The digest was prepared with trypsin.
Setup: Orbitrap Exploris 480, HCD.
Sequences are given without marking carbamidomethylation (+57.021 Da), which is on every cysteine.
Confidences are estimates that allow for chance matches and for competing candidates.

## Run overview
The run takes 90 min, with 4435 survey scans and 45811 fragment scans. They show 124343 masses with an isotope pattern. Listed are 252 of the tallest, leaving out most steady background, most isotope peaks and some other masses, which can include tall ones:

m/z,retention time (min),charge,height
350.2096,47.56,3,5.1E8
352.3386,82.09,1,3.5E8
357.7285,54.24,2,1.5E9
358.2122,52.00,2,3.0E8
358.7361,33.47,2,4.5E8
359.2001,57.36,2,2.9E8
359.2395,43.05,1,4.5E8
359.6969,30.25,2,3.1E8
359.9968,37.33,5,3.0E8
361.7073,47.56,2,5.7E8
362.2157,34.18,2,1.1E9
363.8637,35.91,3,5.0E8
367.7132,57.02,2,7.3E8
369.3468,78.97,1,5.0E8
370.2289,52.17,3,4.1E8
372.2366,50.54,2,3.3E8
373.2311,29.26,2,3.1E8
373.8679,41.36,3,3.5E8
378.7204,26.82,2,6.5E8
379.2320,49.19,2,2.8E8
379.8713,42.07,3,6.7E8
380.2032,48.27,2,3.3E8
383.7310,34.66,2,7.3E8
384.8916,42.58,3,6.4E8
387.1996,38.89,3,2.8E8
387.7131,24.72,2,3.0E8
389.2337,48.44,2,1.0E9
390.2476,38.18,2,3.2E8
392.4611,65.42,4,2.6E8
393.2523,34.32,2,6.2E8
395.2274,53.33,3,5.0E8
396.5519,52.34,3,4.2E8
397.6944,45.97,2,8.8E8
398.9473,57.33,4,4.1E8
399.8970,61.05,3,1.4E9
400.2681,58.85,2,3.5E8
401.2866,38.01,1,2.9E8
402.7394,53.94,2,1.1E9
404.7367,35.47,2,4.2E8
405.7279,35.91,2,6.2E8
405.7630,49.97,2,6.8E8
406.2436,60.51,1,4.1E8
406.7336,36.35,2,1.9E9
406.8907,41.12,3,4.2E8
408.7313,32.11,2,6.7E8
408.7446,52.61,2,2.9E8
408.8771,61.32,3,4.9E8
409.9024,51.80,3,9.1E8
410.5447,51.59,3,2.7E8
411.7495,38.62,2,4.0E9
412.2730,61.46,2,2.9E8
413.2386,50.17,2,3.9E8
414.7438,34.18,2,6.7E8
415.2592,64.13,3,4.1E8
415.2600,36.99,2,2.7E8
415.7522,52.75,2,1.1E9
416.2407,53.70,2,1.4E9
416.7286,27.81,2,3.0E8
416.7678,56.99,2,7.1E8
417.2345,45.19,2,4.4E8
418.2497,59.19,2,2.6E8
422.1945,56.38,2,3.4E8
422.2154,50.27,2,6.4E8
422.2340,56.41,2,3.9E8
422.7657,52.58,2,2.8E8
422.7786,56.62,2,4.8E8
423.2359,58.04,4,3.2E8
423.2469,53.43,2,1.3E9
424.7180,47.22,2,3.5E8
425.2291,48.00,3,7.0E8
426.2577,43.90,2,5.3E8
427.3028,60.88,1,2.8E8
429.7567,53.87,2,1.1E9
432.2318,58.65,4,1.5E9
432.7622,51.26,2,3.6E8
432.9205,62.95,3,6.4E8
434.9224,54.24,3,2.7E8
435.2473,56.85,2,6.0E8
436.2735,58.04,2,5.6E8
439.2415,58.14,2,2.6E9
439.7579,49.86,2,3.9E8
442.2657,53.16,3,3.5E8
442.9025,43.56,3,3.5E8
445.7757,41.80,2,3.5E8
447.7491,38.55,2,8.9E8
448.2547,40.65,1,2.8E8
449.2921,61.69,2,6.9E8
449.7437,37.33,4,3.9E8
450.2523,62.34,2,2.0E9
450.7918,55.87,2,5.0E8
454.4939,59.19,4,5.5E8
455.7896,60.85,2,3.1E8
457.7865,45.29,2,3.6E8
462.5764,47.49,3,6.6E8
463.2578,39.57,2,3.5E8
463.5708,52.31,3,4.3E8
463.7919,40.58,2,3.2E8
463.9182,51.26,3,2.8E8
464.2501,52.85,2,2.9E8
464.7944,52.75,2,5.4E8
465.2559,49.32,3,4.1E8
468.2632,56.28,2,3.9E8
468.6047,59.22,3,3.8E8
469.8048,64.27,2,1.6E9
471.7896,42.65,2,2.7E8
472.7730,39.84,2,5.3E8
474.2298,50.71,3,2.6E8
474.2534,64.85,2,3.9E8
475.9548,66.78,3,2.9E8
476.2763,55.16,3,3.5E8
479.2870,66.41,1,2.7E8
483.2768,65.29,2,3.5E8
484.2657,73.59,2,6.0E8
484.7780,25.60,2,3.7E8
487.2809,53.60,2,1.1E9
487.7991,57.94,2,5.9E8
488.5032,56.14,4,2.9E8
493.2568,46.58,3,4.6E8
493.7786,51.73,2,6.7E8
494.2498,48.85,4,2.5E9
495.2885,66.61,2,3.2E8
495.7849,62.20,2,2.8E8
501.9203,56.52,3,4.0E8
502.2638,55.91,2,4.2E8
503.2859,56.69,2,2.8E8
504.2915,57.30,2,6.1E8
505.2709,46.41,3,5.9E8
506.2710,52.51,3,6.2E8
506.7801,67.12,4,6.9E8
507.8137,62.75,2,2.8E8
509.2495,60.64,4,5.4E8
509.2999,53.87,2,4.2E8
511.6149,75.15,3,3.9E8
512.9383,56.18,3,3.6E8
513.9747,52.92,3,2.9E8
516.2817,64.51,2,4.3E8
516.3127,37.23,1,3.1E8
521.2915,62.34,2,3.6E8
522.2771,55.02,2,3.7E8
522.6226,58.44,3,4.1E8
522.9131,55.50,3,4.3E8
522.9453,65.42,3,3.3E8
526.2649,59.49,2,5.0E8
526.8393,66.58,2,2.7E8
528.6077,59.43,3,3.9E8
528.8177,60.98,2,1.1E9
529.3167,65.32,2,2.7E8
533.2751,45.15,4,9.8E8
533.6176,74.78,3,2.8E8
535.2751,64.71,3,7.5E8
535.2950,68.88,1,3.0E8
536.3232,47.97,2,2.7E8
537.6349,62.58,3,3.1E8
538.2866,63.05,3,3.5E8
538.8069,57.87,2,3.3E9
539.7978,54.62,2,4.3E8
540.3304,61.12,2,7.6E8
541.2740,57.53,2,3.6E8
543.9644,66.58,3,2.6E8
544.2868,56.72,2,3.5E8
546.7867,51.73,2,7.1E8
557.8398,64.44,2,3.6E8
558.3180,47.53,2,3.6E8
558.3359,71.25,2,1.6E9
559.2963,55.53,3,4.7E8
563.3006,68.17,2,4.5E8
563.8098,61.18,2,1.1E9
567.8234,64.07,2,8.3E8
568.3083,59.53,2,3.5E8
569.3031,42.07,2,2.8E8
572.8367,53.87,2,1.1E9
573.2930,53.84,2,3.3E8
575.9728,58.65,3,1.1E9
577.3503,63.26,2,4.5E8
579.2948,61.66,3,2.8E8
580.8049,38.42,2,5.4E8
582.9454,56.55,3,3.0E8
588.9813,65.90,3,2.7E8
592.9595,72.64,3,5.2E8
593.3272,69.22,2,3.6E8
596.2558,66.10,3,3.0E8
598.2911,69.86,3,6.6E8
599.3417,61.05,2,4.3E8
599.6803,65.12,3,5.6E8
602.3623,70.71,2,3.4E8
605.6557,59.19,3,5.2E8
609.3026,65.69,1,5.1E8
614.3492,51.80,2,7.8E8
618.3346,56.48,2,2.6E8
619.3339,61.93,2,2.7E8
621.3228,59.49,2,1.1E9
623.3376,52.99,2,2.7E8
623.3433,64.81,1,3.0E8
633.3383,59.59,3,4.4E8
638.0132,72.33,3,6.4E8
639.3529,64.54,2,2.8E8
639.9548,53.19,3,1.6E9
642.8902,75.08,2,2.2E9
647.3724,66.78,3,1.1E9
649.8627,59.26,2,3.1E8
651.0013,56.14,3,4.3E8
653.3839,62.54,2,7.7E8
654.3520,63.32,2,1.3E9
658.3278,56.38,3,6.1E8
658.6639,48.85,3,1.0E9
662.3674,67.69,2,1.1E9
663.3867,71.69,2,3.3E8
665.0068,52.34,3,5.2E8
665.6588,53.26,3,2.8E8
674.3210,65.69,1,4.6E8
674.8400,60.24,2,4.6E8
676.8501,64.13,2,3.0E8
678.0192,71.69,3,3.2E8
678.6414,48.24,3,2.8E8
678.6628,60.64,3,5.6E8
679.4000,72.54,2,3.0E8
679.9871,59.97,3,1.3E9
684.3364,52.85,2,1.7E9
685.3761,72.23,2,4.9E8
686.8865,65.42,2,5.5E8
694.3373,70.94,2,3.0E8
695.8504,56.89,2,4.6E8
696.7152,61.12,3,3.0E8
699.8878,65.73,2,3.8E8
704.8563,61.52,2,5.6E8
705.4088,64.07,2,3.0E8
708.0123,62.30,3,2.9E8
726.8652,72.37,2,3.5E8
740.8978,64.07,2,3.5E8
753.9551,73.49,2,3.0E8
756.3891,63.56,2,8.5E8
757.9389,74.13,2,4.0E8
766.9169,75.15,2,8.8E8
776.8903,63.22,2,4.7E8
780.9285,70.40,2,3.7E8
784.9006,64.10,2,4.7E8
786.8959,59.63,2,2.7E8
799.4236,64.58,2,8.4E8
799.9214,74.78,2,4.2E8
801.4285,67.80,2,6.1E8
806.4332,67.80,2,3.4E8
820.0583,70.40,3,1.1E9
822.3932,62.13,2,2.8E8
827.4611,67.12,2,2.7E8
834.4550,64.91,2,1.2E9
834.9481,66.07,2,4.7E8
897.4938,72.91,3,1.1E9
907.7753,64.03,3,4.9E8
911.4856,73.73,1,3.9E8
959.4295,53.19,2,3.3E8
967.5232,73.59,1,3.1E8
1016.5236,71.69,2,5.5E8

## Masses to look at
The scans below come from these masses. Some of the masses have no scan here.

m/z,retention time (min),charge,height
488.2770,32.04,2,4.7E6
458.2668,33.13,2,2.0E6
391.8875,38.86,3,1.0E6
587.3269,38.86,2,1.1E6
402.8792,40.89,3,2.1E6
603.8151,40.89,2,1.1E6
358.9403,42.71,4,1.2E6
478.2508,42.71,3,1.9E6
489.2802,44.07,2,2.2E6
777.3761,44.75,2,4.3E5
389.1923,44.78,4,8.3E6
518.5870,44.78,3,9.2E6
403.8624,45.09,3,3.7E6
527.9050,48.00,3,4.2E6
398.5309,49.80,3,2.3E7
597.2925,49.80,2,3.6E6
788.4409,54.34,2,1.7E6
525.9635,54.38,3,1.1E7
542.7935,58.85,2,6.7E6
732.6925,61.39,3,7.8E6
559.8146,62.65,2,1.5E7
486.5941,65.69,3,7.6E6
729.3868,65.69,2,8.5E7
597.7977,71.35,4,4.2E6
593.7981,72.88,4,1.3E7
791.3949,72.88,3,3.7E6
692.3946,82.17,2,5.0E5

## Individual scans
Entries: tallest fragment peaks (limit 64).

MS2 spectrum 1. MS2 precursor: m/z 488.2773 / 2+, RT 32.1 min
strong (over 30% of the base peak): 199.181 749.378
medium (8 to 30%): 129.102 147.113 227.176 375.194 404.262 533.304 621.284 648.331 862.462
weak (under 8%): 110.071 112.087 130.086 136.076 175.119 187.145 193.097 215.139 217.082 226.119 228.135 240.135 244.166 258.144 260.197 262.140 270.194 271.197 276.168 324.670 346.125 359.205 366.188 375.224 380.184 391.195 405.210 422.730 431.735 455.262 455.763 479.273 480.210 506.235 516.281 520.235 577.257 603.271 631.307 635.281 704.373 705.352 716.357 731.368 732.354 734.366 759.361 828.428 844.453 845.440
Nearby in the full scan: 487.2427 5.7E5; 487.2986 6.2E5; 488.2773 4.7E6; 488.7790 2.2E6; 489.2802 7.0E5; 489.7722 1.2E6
Assigned peaks:
112.087 → imm(R-NH3)
129.102 → y1-H2O
130.086 → y1-NH3
147.113 → y1
187.145 → int(IT-CO)
199.181 → a2
215.139 → int(IT)
217.082 → int(TD)
227.176 → b2
324.670 → y5^2+
346.125 → int(TDE)
366.188 → y6-H2O^2+
375.194 → y6^2+
404.262 → y3
422.730 → y7-H2O^2+
431.735 → y7^2+
479.273 → precursor-H2O^2+
516.281 → y4-NH3
533.304 → y4
631.307 → y5-NH3
648.331 → y5
731.368 → y6-H2O
732.354 → y6-NH3
749.378 → y6
844.453 → y7-H2O
845.440 → y7-NH3
862.462 → y7
Peptide: IITDETRK [0.99]

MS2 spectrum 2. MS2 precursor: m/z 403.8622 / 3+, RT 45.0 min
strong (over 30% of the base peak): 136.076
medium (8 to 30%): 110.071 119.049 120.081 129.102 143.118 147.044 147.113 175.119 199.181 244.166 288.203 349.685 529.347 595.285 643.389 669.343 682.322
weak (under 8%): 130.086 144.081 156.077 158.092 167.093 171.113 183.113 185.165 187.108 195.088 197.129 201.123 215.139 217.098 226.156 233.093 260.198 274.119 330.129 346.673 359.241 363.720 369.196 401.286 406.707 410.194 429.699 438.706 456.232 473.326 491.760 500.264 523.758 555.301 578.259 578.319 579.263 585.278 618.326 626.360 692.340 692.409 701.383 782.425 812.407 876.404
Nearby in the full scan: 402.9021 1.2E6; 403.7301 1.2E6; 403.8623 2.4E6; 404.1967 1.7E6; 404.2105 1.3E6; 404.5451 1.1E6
Assigned peaks:
110.071 → imm(H)
120.081 → imm(F)
129.102 → y1-H2O
130.086 → y1-NH3
136.076 → imm(Y)
143.118 → int(GI-CO)
147.113 → y1
167.093 → int(GH-CO)
171.113 → int(GI)
195.088 → int(GH)
226.156 → y2-H2O
244.166 → y2
406.707 → y8-CH4SO^2+
410.194 → y7^2+
429.699 → y8-H2O^2+
438.706 → y8^2+
491.760 → y10-CH4SO^2+
523.758 → y10^2+
578.259 → y5-NH3
595.285 → y5
618.326 → y6-CH4SO
682.322 → y6
812.407 → y8-CH4SO
876.404 → y8
Peptide: YGIGHSGM(+15.99)FPK [0.99]
Probably mixed in: VDDVINVSGHR (3+), giving y1 175.119, b3 330.129, y4 456.232, y5 555.301, y6 669.343, y7 782.425

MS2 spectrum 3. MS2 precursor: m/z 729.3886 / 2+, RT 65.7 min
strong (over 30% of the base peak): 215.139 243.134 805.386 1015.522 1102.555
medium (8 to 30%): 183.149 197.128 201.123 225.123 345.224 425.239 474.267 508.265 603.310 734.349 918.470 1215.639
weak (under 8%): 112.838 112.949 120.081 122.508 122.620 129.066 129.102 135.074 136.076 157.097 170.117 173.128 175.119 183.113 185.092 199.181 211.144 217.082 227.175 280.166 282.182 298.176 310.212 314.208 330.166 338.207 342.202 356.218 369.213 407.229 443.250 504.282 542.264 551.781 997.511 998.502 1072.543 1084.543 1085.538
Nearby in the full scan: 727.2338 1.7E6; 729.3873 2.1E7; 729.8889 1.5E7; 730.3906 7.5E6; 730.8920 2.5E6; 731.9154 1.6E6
Assigned peaks:
157.097 → int(SP-CO)
173.128 → int(IS-CO)
175.119 → y1
183.113 → int(IS-H2O)
183.149 → int(PI-CO)
185.092 → int(SP)
199.181 → int(II-CO)
201.123 → int(IS)
211.144 → int(PI)
215.139 → a2
225.123 → b2-H2O
227.175 → int(II)
243.134 → b2
280.166 → int(ISP-H2O)
282.182 → int(PIA)
298.176 → int(ISP)
314.208 → int(IIS)
338.207 → b3-H2O
345.224 → y3
356.218 → b3
369.213 → int(SPIA)
425.239 → b4-H2O
443.250 → b4
474.267 → y4
508.265 → y9^2+
542.264 → int(PIAME)
551.781 → y10^2+
603.310 → y5
734.349 → y6
805.386 → y7
918.470 → y8
997.511 → y9-H2O
998.502 → y9-NH3
1015.522 → y9
1084.543 → y10-H2O
1085.538 → y10-NH3
1102.555 → y10
1215.639 → y11
Peptide: EIISPIAMEEGLR [0.99]

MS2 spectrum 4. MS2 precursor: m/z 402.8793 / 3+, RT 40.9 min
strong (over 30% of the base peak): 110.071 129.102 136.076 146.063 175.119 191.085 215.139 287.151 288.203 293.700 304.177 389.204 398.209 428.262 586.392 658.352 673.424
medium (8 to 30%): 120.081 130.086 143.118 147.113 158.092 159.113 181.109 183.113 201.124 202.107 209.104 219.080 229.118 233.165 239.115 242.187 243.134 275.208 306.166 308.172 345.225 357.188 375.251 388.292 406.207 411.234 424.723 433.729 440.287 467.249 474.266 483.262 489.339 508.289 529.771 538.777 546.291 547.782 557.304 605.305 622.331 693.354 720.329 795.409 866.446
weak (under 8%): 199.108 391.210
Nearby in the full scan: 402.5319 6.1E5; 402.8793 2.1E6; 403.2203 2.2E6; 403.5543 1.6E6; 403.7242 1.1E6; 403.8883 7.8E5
Assigned peaks:
136.076 → imm(Y)
158.092 → y1-NH3
175.119 → y1
288.203 → y2
357.188 → b3
508.289 → y4
605.305 → y5-NH3
622.331 → y5
720.329 → y6-NH3
Peptide: KNNLDNGYIR [0.90]

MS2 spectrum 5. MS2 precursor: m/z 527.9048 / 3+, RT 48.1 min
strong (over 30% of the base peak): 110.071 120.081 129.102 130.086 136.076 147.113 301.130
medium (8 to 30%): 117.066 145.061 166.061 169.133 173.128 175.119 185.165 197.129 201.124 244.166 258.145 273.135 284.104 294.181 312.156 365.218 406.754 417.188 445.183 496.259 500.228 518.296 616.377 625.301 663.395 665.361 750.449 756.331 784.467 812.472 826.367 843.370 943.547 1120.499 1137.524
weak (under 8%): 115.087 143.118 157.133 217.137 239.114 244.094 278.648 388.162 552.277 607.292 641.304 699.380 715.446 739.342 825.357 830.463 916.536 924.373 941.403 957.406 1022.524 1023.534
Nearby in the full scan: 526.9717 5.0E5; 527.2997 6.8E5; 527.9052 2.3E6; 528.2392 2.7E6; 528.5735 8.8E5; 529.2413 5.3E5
Assigned peaks:
110.071 → imm(H)
117.066 → a2
120.081 → imm(F)
129.102 → y1-H2O
130.086 → y1-NH3
136.076 → imm(Y)
145.061 → b2
147.113 → y1
169.133 → int(PV-CO)
197.129 → int(PV)
244.094 → int(NE)
273.135 → int(YH-CO)
294.181 → y2
301.130 → int(YH)
312.156 → int(PVD)
365.218 → y3
388.162 → int(SYH)
417.188 → a4
445.183 → b4
496.259 → y4
607.292 → y5-H2O
625.301 → y5
641.304 → b6
739.342 → y6
756.331 → b7
825.357 → b8-H2O
843.370 → b8
924.373 → y8-NH3
941.403 → y8
957.406 → b9
1120.499 → y10-NH3
1137.524 → y10
Peptide: GSYHPVDSNEMAFK [0.99]

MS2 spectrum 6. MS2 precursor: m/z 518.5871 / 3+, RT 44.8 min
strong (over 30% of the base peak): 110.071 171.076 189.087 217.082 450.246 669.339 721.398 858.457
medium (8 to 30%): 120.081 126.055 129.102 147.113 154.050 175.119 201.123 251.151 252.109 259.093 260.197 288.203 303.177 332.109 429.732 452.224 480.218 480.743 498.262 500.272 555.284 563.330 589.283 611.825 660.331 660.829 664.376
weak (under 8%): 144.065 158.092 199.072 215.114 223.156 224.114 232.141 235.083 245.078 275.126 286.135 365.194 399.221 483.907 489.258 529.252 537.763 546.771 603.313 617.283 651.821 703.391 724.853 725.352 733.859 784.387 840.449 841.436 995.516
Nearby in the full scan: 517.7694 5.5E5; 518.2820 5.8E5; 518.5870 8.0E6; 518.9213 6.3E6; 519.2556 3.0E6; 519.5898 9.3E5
Assigned peaks:
110.071 → imm(H)
120.081 → imm(F)
158.092 → y1-NH3
175.119 → y1
189.087 → a2
199.072 → b2-H2O
215.114 → y2-NH3
217.082 → b2
224.114 → int(NH-CO)
232.141 → y2
245.078 → int(ED)
252.109 → int(NH)
275.126 → int(HH)
303.177 → y3
332.109 → b3
365.194 → int(LNH)
429.732 → y8^2+
450.246 → y4
480.218 → int(DLNH)
489.258 → y9-H2O^2+
498.262 → y9^2+
546.771 → y10-NH3^2+
555.284 → y10^2+
563.330 → y5
603.313 → y11-NH3^2+
611.825 → y11^2+
617.283 → b11-H2O^2+
660.331 → y12-H2O^2+
660.829 → y12-NH3^2+
664.376 → y6
669.339 → y12^2+
703.391 → y7-H2O
721.398 → y7
724.853 → y13-H2O^2+
725.352 → y13-NH3^2+
733.859 → y13^2+
840.449 → y8-H2O
841.436 → y8-NH3
858.457 → y8
995.516 → y9
Peptide: SEDLNHHGTLFAGR [0.99]

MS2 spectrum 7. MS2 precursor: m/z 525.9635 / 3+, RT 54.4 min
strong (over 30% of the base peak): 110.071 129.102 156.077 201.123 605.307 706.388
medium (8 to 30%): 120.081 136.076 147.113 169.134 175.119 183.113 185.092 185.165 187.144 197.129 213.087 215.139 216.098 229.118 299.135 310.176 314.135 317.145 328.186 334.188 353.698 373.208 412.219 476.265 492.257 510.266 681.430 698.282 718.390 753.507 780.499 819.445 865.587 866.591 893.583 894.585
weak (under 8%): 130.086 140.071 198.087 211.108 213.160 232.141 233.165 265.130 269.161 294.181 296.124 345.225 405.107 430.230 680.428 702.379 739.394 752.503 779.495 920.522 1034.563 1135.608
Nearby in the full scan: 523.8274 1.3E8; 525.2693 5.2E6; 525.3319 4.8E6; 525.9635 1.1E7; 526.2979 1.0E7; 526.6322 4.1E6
Assigned peaks:
110.071 → imm(H)
129.102 → y1-H2O
130.086 → y1-NH3
147.113 → y1
201.123 → a2
211.108 → b2-H2O
229.118 → b2
299.135 → int(TNT-H2O)
310.176 → b3-H2O
317.145 → int(TNT)
328.186 → b3
334.188 → int(PVH)
353.698 → y6^2+
373.208 → y3
430.230 → int(ITNT)
492.257 → y4-H2O
510.266 → y4
706.388 → y6
739.394 → b7-H2O
920.522 → y8
1034.563 → y9
1135.608 → y10
Peptide: EVVITNTIPVHPEK [0.99]
Probably mixed in: ETTIEMLGR (2+), giving y1 175.119, y2 232.141, y3 345.225, y4 476.265, y5 605.307, y6 718.390, y7 819.445

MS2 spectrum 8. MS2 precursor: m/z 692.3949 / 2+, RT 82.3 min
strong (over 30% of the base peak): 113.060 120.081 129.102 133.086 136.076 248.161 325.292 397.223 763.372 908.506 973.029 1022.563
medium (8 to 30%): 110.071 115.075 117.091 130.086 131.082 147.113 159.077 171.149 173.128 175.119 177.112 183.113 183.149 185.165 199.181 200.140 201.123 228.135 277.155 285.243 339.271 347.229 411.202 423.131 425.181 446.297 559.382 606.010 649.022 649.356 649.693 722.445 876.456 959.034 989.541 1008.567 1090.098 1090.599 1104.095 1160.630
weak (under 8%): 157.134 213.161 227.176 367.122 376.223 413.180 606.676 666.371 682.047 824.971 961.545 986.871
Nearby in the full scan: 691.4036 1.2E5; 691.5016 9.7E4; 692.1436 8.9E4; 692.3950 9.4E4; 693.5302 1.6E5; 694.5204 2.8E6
Assigned peaks: none made
Peptide: unassigned

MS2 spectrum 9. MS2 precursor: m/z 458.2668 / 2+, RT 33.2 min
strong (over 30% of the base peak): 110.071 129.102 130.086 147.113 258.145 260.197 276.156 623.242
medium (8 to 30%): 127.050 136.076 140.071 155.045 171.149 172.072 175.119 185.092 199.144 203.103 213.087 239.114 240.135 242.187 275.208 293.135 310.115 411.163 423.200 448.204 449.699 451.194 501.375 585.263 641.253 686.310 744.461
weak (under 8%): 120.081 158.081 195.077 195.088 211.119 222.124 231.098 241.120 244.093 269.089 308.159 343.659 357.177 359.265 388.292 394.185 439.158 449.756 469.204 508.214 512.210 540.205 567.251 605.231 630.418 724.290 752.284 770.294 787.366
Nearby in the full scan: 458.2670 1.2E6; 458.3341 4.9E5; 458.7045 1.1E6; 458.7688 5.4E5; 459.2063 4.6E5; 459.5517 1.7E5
Assigned peaks:
129.102 → y1-H2O
130.086 → y1-NH3
147.113 → y1
155.045 → b2-NH3
172.072 → b2
269.089 → b3-NH3
275.208 → y2
388.292 → y3
449.756 → precursor-NH3^2+
501.375 → y4
630.418 → y5
744.461 → y6
Peptide: GNNELLKK [0.99]

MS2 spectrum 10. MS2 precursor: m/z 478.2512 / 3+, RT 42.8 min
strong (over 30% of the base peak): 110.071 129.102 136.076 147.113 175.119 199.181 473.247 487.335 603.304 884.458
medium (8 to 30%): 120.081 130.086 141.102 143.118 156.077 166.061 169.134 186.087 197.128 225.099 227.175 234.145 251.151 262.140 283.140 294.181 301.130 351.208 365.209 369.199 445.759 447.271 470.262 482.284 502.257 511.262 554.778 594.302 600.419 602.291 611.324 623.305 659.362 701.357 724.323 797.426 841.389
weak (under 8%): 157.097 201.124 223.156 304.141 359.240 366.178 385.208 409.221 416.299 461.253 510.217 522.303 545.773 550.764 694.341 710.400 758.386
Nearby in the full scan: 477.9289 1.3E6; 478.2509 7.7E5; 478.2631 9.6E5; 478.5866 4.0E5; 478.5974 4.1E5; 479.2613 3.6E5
Assigned peaks:
110.071 → imm(H)
129.102 → y1-H2O
130.086 → y1-NH3
136.076 → imm(Y)
147.113 → y1
301.130 → b2
416.299 → y3
487.335 → y4
600.419 → y5
Peptide: YHQGMSEIALRK [0.85]

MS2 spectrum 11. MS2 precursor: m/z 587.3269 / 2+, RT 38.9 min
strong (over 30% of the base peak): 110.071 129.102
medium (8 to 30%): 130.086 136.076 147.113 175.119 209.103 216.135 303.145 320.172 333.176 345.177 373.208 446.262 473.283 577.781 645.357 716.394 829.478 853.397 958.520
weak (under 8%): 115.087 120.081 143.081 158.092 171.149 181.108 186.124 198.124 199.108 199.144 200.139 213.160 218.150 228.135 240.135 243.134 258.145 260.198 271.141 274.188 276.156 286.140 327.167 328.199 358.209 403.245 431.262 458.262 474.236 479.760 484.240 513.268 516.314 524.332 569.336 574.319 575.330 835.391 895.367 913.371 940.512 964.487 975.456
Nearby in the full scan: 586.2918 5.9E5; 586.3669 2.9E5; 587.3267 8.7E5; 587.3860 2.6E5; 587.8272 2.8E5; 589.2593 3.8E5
Assigned peaks:
129.102 → y1-H2O
130.086 → y1-NH3
147.113 → y1
198.124 → b2-H2O
199.108 → b2-NH3
216.135 → b2
258.145 → y2-H2O
271.141 → int(AAQ)
276.156 → y2
327.167 → b3-H2O
333.176 → y3
345.177 → b3
446.262 → y4
458.262 → b4
479.760 → y9^2+
574.319 → y5
645.357 → y6
716.394 → y7
829.478 → y8
940.512 → y9-H2O
958.520 → y9
Peptide: SKEIAAQIGEK [0.99]

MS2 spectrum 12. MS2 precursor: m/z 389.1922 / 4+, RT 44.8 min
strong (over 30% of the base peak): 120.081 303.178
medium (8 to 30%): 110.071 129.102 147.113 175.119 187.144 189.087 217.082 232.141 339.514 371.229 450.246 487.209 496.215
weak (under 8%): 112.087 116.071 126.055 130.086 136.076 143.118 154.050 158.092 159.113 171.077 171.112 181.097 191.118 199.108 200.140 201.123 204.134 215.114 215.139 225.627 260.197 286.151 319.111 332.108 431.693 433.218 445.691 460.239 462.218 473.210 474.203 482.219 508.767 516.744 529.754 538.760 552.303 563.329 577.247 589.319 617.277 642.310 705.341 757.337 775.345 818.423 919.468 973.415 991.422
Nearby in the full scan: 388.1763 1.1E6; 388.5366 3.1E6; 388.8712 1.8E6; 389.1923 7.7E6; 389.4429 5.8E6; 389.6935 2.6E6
Same neutral mass as scan 6, in a different charge state and at about the same time. Recurring here: that scan's b2, b3, y1, y2, y3, y4 and y5.
Assigned peaks:
110.071 → imm(H)
112.087 → imm(R-NH3)
120.081 → imm(F)
158.092 → y1-NH3
175.119 → y1
187.144 → int(TL-CO)
189.087 → a2
215.114 → y2-NH3
215.139 → int(TL)
217.082 → b2
225.627 → y4^2+
232.141 → y2
286.151 → y3-NH3
303.178 → y3
332.108 → b3
433.218 → y4-NH3
445.691 → b8^2+
450.246 → y4
487.209 → b9-H2O^2+
496.215 → b9^2+
563.329 → y5
973.415 → b9-H2O
991.422 → b9
Peptide: SEDLNHHGTLFAGR [0.99]

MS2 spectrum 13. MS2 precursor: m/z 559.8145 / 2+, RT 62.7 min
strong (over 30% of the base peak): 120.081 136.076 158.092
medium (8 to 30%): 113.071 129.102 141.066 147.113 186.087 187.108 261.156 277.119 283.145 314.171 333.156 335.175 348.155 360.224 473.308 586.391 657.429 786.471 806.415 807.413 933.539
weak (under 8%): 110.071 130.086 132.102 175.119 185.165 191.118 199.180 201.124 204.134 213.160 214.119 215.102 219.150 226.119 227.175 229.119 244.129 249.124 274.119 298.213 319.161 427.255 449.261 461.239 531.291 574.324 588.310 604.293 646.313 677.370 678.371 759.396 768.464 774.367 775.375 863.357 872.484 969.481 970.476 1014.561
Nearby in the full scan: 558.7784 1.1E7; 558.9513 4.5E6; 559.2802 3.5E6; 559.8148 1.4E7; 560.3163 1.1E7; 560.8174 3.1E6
Assigned peaks:
120.081 → imm(F)
129.102 → y1-H2O
130.086 → y1-NH3
147.113 → y1
158.092 → a2
185.165 → int(LV-CO)
186.087 → b2
199.180 → int(LL-CO)
213.160 → int(LV)
214.119 → int(VN)
227.175 → int(LL)
244.129 → y2-NH3
249.124 → int(FE-CO)
261.156 → y2
277.119 → int(FE)
298.213 → int(ALL)
314.171 → int(EAL)
333.156 → b3
348.155 → int(AFE)
360.224 → y3
427.255 → int(EALL)
461.239 → int(FEAL)
473.308 → y4
586.391 → y5
646.313 → b6
657.429 → y6
759.396 → b7
768.464 → y7-H2O
786.471 → y7
933.539 → y8
Peptide: NAFEALLVNK [0.99]

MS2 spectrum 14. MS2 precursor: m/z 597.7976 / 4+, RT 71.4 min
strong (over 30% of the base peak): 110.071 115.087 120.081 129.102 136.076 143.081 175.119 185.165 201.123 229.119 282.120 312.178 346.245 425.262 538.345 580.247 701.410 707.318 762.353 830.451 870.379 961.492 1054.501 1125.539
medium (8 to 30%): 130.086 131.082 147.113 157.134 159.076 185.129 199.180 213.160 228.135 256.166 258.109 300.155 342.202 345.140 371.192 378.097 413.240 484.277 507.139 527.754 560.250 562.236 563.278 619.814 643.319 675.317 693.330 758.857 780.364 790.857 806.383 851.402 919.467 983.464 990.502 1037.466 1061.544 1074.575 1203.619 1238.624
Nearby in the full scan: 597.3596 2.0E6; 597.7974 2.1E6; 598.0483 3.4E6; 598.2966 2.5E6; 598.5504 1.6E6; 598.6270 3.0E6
Assigned peaks:
110.071 → imm(H)
120.081 → imm(F)
129.102 → y1-H2O
130.086 → y1-NH3
136.076 → imm(Y)
147.113 → y1
256.166 → int(LAA)
258.109 → int(AAD)
282.120 → b3
300.155 → int(ADI)
342.202 → int(DIL)
345.140 → int(SAAD)
371.192 → int(AADI)
413.240 → int(ADIL)
527.754 → y8^2+
560.250 → y4
562.236 → b7-H2O
563.278 → y9^2+
580.247 → b7
619.814 → y10^2+
643.319 → y5-CH4SO
675.317 → b8-H2O
693.330 → b8
707.318 → y5
762.353 → b9-H2O
780.364 → b9
806.383 → y6-CH4SO
851.402 → b10
870.379 → y6
919.467 → y7-CH4SO
983.464 → y7
990.502 → y8-CH4SO
1037.466 → b12
1054.501 → y8
1061.544 → y9-CH4SO
1125.539 → y9
1238.624 → y10
Peptide: SGHPGGSLSAADILAALYFHEM(+15.99)K [0.99]

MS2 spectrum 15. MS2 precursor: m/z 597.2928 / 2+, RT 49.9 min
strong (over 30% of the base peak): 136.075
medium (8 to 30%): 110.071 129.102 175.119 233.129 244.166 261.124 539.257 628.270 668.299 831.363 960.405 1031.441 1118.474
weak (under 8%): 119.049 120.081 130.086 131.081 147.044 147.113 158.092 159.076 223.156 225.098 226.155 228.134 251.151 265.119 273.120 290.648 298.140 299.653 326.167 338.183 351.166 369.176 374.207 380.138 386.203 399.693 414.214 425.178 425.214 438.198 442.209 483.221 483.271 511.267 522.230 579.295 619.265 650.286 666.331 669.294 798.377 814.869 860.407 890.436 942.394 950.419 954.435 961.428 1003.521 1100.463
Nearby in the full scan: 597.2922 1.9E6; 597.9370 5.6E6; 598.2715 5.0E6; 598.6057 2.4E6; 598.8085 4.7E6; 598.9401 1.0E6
Compared with scan 2, the neutral mass is about 15.99 Da lighter. Shared peaks include that scan's y1 and y2. Shifted by that mass: that scan's y5 to 579.295, y6 to 666.331, y8 to 860.407.
Assigned peaks:
110.071 → imm(H)
120.081 → imm(F)
129.102 → y1-H2O
130.086 → y1-NH3
136.075 → imm(Y)
147.113 → y1
226.155 → y2-H2O
228.134 → int(GIG)
244.166 → y2
374.207 → y3-NH3
579.295 → y5
666.331 → y6
860.407 → y8
950.419 → b9
Peptide: YGIGHSGMFPK [0.99]
Probably mixed in: YPYLHSAEYENSYR (3+), giving y1 175.119, b2 261.124, y2 338.183, y3 425.214, y4 539.257, y5 668.299, y6 831.363, y7 960.405, y8 1031.441, y9 1118.474

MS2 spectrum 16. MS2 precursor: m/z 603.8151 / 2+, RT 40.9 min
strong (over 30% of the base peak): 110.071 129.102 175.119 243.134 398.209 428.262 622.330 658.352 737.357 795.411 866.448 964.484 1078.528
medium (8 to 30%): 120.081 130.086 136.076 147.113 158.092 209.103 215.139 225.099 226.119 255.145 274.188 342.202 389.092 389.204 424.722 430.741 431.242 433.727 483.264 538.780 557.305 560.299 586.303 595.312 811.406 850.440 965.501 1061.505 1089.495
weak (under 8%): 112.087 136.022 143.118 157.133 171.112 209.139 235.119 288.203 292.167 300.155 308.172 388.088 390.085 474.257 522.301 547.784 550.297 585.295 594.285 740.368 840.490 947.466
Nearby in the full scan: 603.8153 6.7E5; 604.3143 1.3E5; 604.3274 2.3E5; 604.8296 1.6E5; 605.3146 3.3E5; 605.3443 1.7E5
Same neutral mass as scan 4, in a different charge state and at about the same time. The peaks in common include that scan's y1, y2 and y5.
Assigned peaks:
112.087 → imm(R-NH3)
136.076 → imm(Y)
158.092 → y1-NH3
175.119 → y1
226.119 → b2-NH3
288.203 → y2
557.305 → a5
585.295 → b5
622.330 → y5
737.357 → y6
850.440 → y7
947.466 → y8-NH3
964.484 → y8
1061.505 → y9-NH3
1078.528 → y9
Peptide: KNNLDNGYIR [0.99]

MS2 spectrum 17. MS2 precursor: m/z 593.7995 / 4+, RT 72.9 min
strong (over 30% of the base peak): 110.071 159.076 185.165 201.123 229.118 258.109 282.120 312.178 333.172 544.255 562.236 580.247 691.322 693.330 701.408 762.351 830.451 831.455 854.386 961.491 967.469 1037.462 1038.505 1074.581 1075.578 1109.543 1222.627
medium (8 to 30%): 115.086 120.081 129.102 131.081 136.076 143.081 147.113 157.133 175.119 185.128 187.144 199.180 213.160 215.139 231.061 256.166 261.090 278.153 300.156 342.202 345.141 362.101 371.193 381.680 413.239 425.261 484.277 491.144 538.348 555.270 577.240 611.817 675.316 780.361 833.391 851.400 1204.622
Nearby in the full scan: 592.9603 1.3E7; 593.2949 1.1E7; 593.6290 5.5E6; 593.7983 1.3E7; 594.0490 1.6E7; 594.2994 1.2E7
Compared with scan 14, this peptide measures about 15.99 Da lighter. Shared peaks include that scan's b3, b7, b8, b9, b10, b12 and y1. Shifted by that mass: scan 14's y4 to 544.255, y5 to 691.322, y6 to 854.386, y7 to 967.469, y8 to 1038.505.
Assigned peaks:
110.071 → imm(H)
115.086 → int(AA-CO)
120.081 → imm(F)
129.102 → y1-H2O
131.081 → int(SA-CO)
136.076 → imm(Y)
143.081 → int(AA)
147.113 → y1
157.133 → int(LA-CO)
159.076 → int(SA)
185.128 → int(LA)
201.123 → int(SL)
229.118 → int(DI)
256.166 → int(LAA)
258.109 → int(AAD)
261.090 → int(EM)
278.153 → y2
282.120 → b3
300.156 → int(ADI)
342.202 → int(DIL)
345.141 → int(SAAD)
371.193 → int(AADI)
381.680 → b9-H2O^2+
413.239 → int(ADIL)
544.255 → y4
555.270 → y9^2+
562.236 → b7-H2O
577.240 → int(YFHE)
580.247 → b7
611.817 → y10^2+
675.316 → b8-H2O
691.322 → y5
693.330 → b8
762.351 → b9-H2O
780.361 → b9
833.391 → b10-H2O
851.400 → b10
854.386 → y6
967.469 → y7
1037.462 → b12
1038.505 → y8
1109.543 → y9
1204.622 → y10-H2O
1222.627 → y10
Peptide: SGHPGGSLSAADILAALYFHEMK [0.99]
Probably mixed in: IVDDMELMEYLIHR (3+), giving y1 175.119, b2 213.160, y2 312.178, y3 425.261, y4 538.348, y5 701.408, y6 830.451, y7 961.491, y8 1074.581

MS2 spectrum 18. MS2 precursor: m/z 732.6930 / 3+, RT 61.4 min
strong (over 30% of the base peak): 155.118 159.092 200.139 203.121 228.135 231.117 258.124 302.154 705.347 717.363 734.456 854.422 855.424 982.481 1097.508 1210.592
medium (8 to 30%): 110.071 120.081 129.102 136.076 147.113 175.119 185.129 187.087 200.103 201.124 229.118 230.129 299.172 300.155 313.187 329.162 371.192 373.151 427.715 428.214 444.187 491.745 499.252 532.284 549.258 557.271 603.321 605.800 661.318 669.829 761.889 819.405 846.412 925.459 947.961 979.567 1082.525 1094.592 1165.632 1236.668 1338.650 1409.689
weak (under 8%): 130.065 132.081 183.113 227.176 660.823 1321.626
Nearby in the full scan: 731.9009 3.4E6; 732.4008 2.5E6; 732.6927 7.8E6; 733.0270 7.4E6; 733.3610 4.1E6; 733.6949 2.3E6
Assigned peaks:
110.071 → imm(H)
159.092 → imm(W)
175.119 → y1
185.129 → int(IA)
200.103 → int(AQ)
201.124 → int(DI-CO)
203.121 → a2
229.118 → int(DI)
230.129 → int(AW-CO)
231.117 → b2
258.124 → int(AW)
300.155 → int(ADI)
302.154 → b3
313.187 → int(IAQ)
329.162 → int(AWA)
371.192 → int(ADIA)
373.151 → int(WAD)
427.715 → y8^2+
428.214 → int(DIAQ)
444.187 → int(AWAD)
491.745 → y10^2+
532.284 → y5
549.258 → y11^2+
603.321 → y6
605.800 → y12^2+
660.823 → y13-H2O^2+
661.318 → y13-NH3^2+
669.829 → y13^2+
705.347 → y14^2+
717.363 → y7
761.889 → y15^2+
819.405 → y16^2+
846.412 → y17-NH3^2+
854.422 → y8
925.459 → y9
947.961 → y18^2+
982.481 → y10
1082.525 → b10-NH3
1097.508 → y11
1210.592 → y12
1321.626 → y13-NH3
1338.650 → y13
1409.689 → y14
Peptide: VMAWADIAQIDGAHNANATAR [0.99]

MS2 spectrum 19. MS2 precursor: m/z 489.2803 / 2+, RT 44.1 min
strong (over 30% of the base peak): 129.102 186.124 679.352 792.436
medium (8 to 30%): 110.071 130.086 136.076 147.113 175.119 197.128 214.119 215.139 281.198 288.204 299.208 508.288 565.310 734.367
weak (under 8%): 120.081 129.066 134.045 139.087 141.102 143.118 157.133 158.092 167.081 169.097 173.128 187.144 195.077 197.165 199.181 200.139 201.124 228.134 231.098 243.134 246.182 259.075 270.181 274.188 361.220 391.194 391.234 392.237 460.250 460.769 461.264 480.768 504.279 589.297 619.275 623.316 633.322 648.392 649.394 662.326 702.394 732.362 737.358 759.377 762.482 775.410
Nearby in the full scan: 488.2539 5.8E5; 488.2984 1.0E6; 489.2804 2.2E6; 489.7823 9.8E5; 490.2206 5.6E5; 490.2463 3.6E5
Assigned peaks:
120.081 → imm(F)
158.092 → y1-NH3
169.097 → b2-NH3
175.119 → y1
186.124 → b2
200.139 → int(LN-CO)
228.134 → int(LN)
274.188 → y2
281.198 → b3-H2O
299.208 → b3
361.220 → y3
391.194 → int(GFSV)
460.769 → y8^2+
480.768 → precursor-NH3^2+
508.288 → y4
565.310 → y5
662.326 → y6-NH3
679.352 → y6
775.410 → y7-NH3
792.436 → y7
Peptide: GKLNGFSVR [0.99]

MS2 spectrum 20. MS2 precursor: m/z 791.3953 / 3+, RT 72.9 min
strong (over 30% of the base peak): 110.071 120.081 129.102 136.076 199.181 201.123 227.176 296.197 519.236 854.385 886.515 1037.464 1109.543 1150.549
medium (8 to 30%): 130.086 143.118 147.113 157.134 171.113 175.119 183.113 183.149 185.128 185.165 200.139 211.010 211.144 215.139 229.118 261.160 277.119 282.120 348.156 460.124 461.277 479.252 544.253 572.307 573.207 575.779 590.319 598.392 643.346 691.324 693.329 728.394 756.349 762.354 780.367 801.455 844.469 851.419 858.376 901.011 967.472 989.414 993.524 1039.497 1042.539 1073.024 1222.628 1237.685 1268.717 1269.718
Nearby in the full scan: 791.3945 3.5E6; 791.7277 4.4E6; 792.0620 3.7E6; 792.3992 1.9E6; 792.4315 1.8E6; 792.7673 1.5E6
Same neutral mass as scan 17, at another charge and at about the same time. Recurring here: scan 17's b12, y1, y4, y5, y6, y7, y9 and y10.
Assigned peaks:
110.071 → imm(H)
120.081 → imm(F)
129.102 → y1-H2O
130.086 → y1-NH3
136.076 → imm(Y)
147.113 → y1
157.134 → int(LA-CO)
183.113 → int(SL-H2O)
185.128 → int(LA)
199.181 → int(IL-CO)
201.123 → int(SL)
227.176 → int(IL)
229.118 → int(DI)
282.120 → b3
519.236 → b12^2+
544.253 → y4
575.779 → b13^2+
691.324 → y5
693.329 → b8
762.354 → b9-H2O
780.367 → b9
854.385 → y6
967.472 → y7
1037.464 → b12
1109.543 → y9
1150.549 → b13
1222.628 → y10
Peptide: SGHPGGSLSAADILAALYFHEMK [0.99]

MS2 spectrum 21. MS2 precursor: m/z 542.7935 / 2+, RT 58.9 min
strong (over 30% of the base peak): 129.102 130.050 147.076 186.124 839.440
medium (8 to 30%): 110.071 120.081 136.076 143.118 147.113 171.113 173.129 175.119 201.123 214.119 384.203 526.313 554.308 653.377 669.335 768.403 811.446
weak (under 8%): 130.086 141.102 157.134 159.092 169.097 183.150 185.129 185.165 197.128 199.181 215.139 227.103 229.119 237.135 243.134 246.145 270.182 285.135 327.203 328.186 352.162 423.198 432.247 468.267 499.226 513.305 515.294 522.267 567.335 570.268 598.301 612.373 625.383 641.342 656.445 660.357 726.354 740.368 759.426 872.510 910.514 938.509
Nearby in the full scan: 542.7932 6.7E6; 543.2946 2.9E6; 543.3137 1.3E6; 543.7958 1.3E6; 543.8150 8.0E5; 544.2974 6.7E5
Assigned peaks:
110.071 → imm(H)
120.081 → imm(F)
130.050 → y1-NH3
143.118 → a2
147.076 → y1
171.113 → b2
229.119 → y2-NH3
237.135 → int(HV)
246.145 → y2
270.182 → b3
285.135 → int(FH)
352.162 → int(HVD)
384.203 → int(VFH)
423.198 → int(HVDA)
499.226 → int(FHVD)
526.313 → a5
554.308 → b5
625.383 → a6
653.377 → b6
768.403 → b7
811.446 → a8
839.440 → b8
910.514 → a9
938.509 → b9
Peptide: GIVFHVDAVQ [0.99]

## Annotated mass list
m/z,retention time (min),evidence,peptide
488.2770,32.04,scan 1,IITDETRK
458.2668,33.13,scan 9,GNNELLKK
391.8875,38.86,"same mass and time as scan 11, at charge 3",SKEIAAQIGEK
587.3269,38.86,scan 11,SKEIAAQIGEK
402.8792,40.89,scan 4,KNNLDNGYIR
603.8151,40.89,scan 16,KNNLDNGYIR
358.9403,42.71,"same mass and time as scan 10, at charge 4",YHQGMSEIALRK
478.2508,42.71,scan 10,YHQGMSEIALRK
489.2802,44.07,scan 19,GKLNGFSVR
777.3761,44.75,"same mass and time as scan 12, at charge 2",SEDLNHHGTLFAGR
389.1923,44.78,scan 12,SEDLNHHGTLFAGR
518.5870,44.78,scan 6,SEDLNHHGTLFAGR
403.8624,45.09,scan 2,YGIGHSGM(+15.99)FPK
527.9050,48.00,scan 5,GSYHPVDSNEMAFK
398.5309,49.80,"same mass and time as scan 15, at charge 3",YGIGHSGMFPK
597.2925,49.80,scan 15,YGIGHSGMFPK
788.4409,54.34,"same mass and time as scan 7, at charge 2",EVVITNTIPVHPEK
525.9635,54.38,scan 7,EVVITNTIPVHPEK
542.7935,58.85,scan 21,GIVFHVDAVQ
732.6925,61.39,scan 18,VMAWADIAQIDGAHNANATAR
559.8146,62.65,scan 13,NAFEALLVNK
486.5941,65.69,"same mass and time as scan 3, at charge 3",EIISPIAMEEGLR
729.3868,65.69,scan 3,EIISPIAMEEGLR
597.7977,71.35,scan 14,SGHPGGSLSAADILAALYFHEM(+15.99)K
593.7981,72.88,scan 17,SGHPGGSLSAADILAALYFHEMK
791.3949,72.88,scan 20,SGHPGGSLSAADILAALYFHEMK
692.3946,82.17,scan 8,unlabelled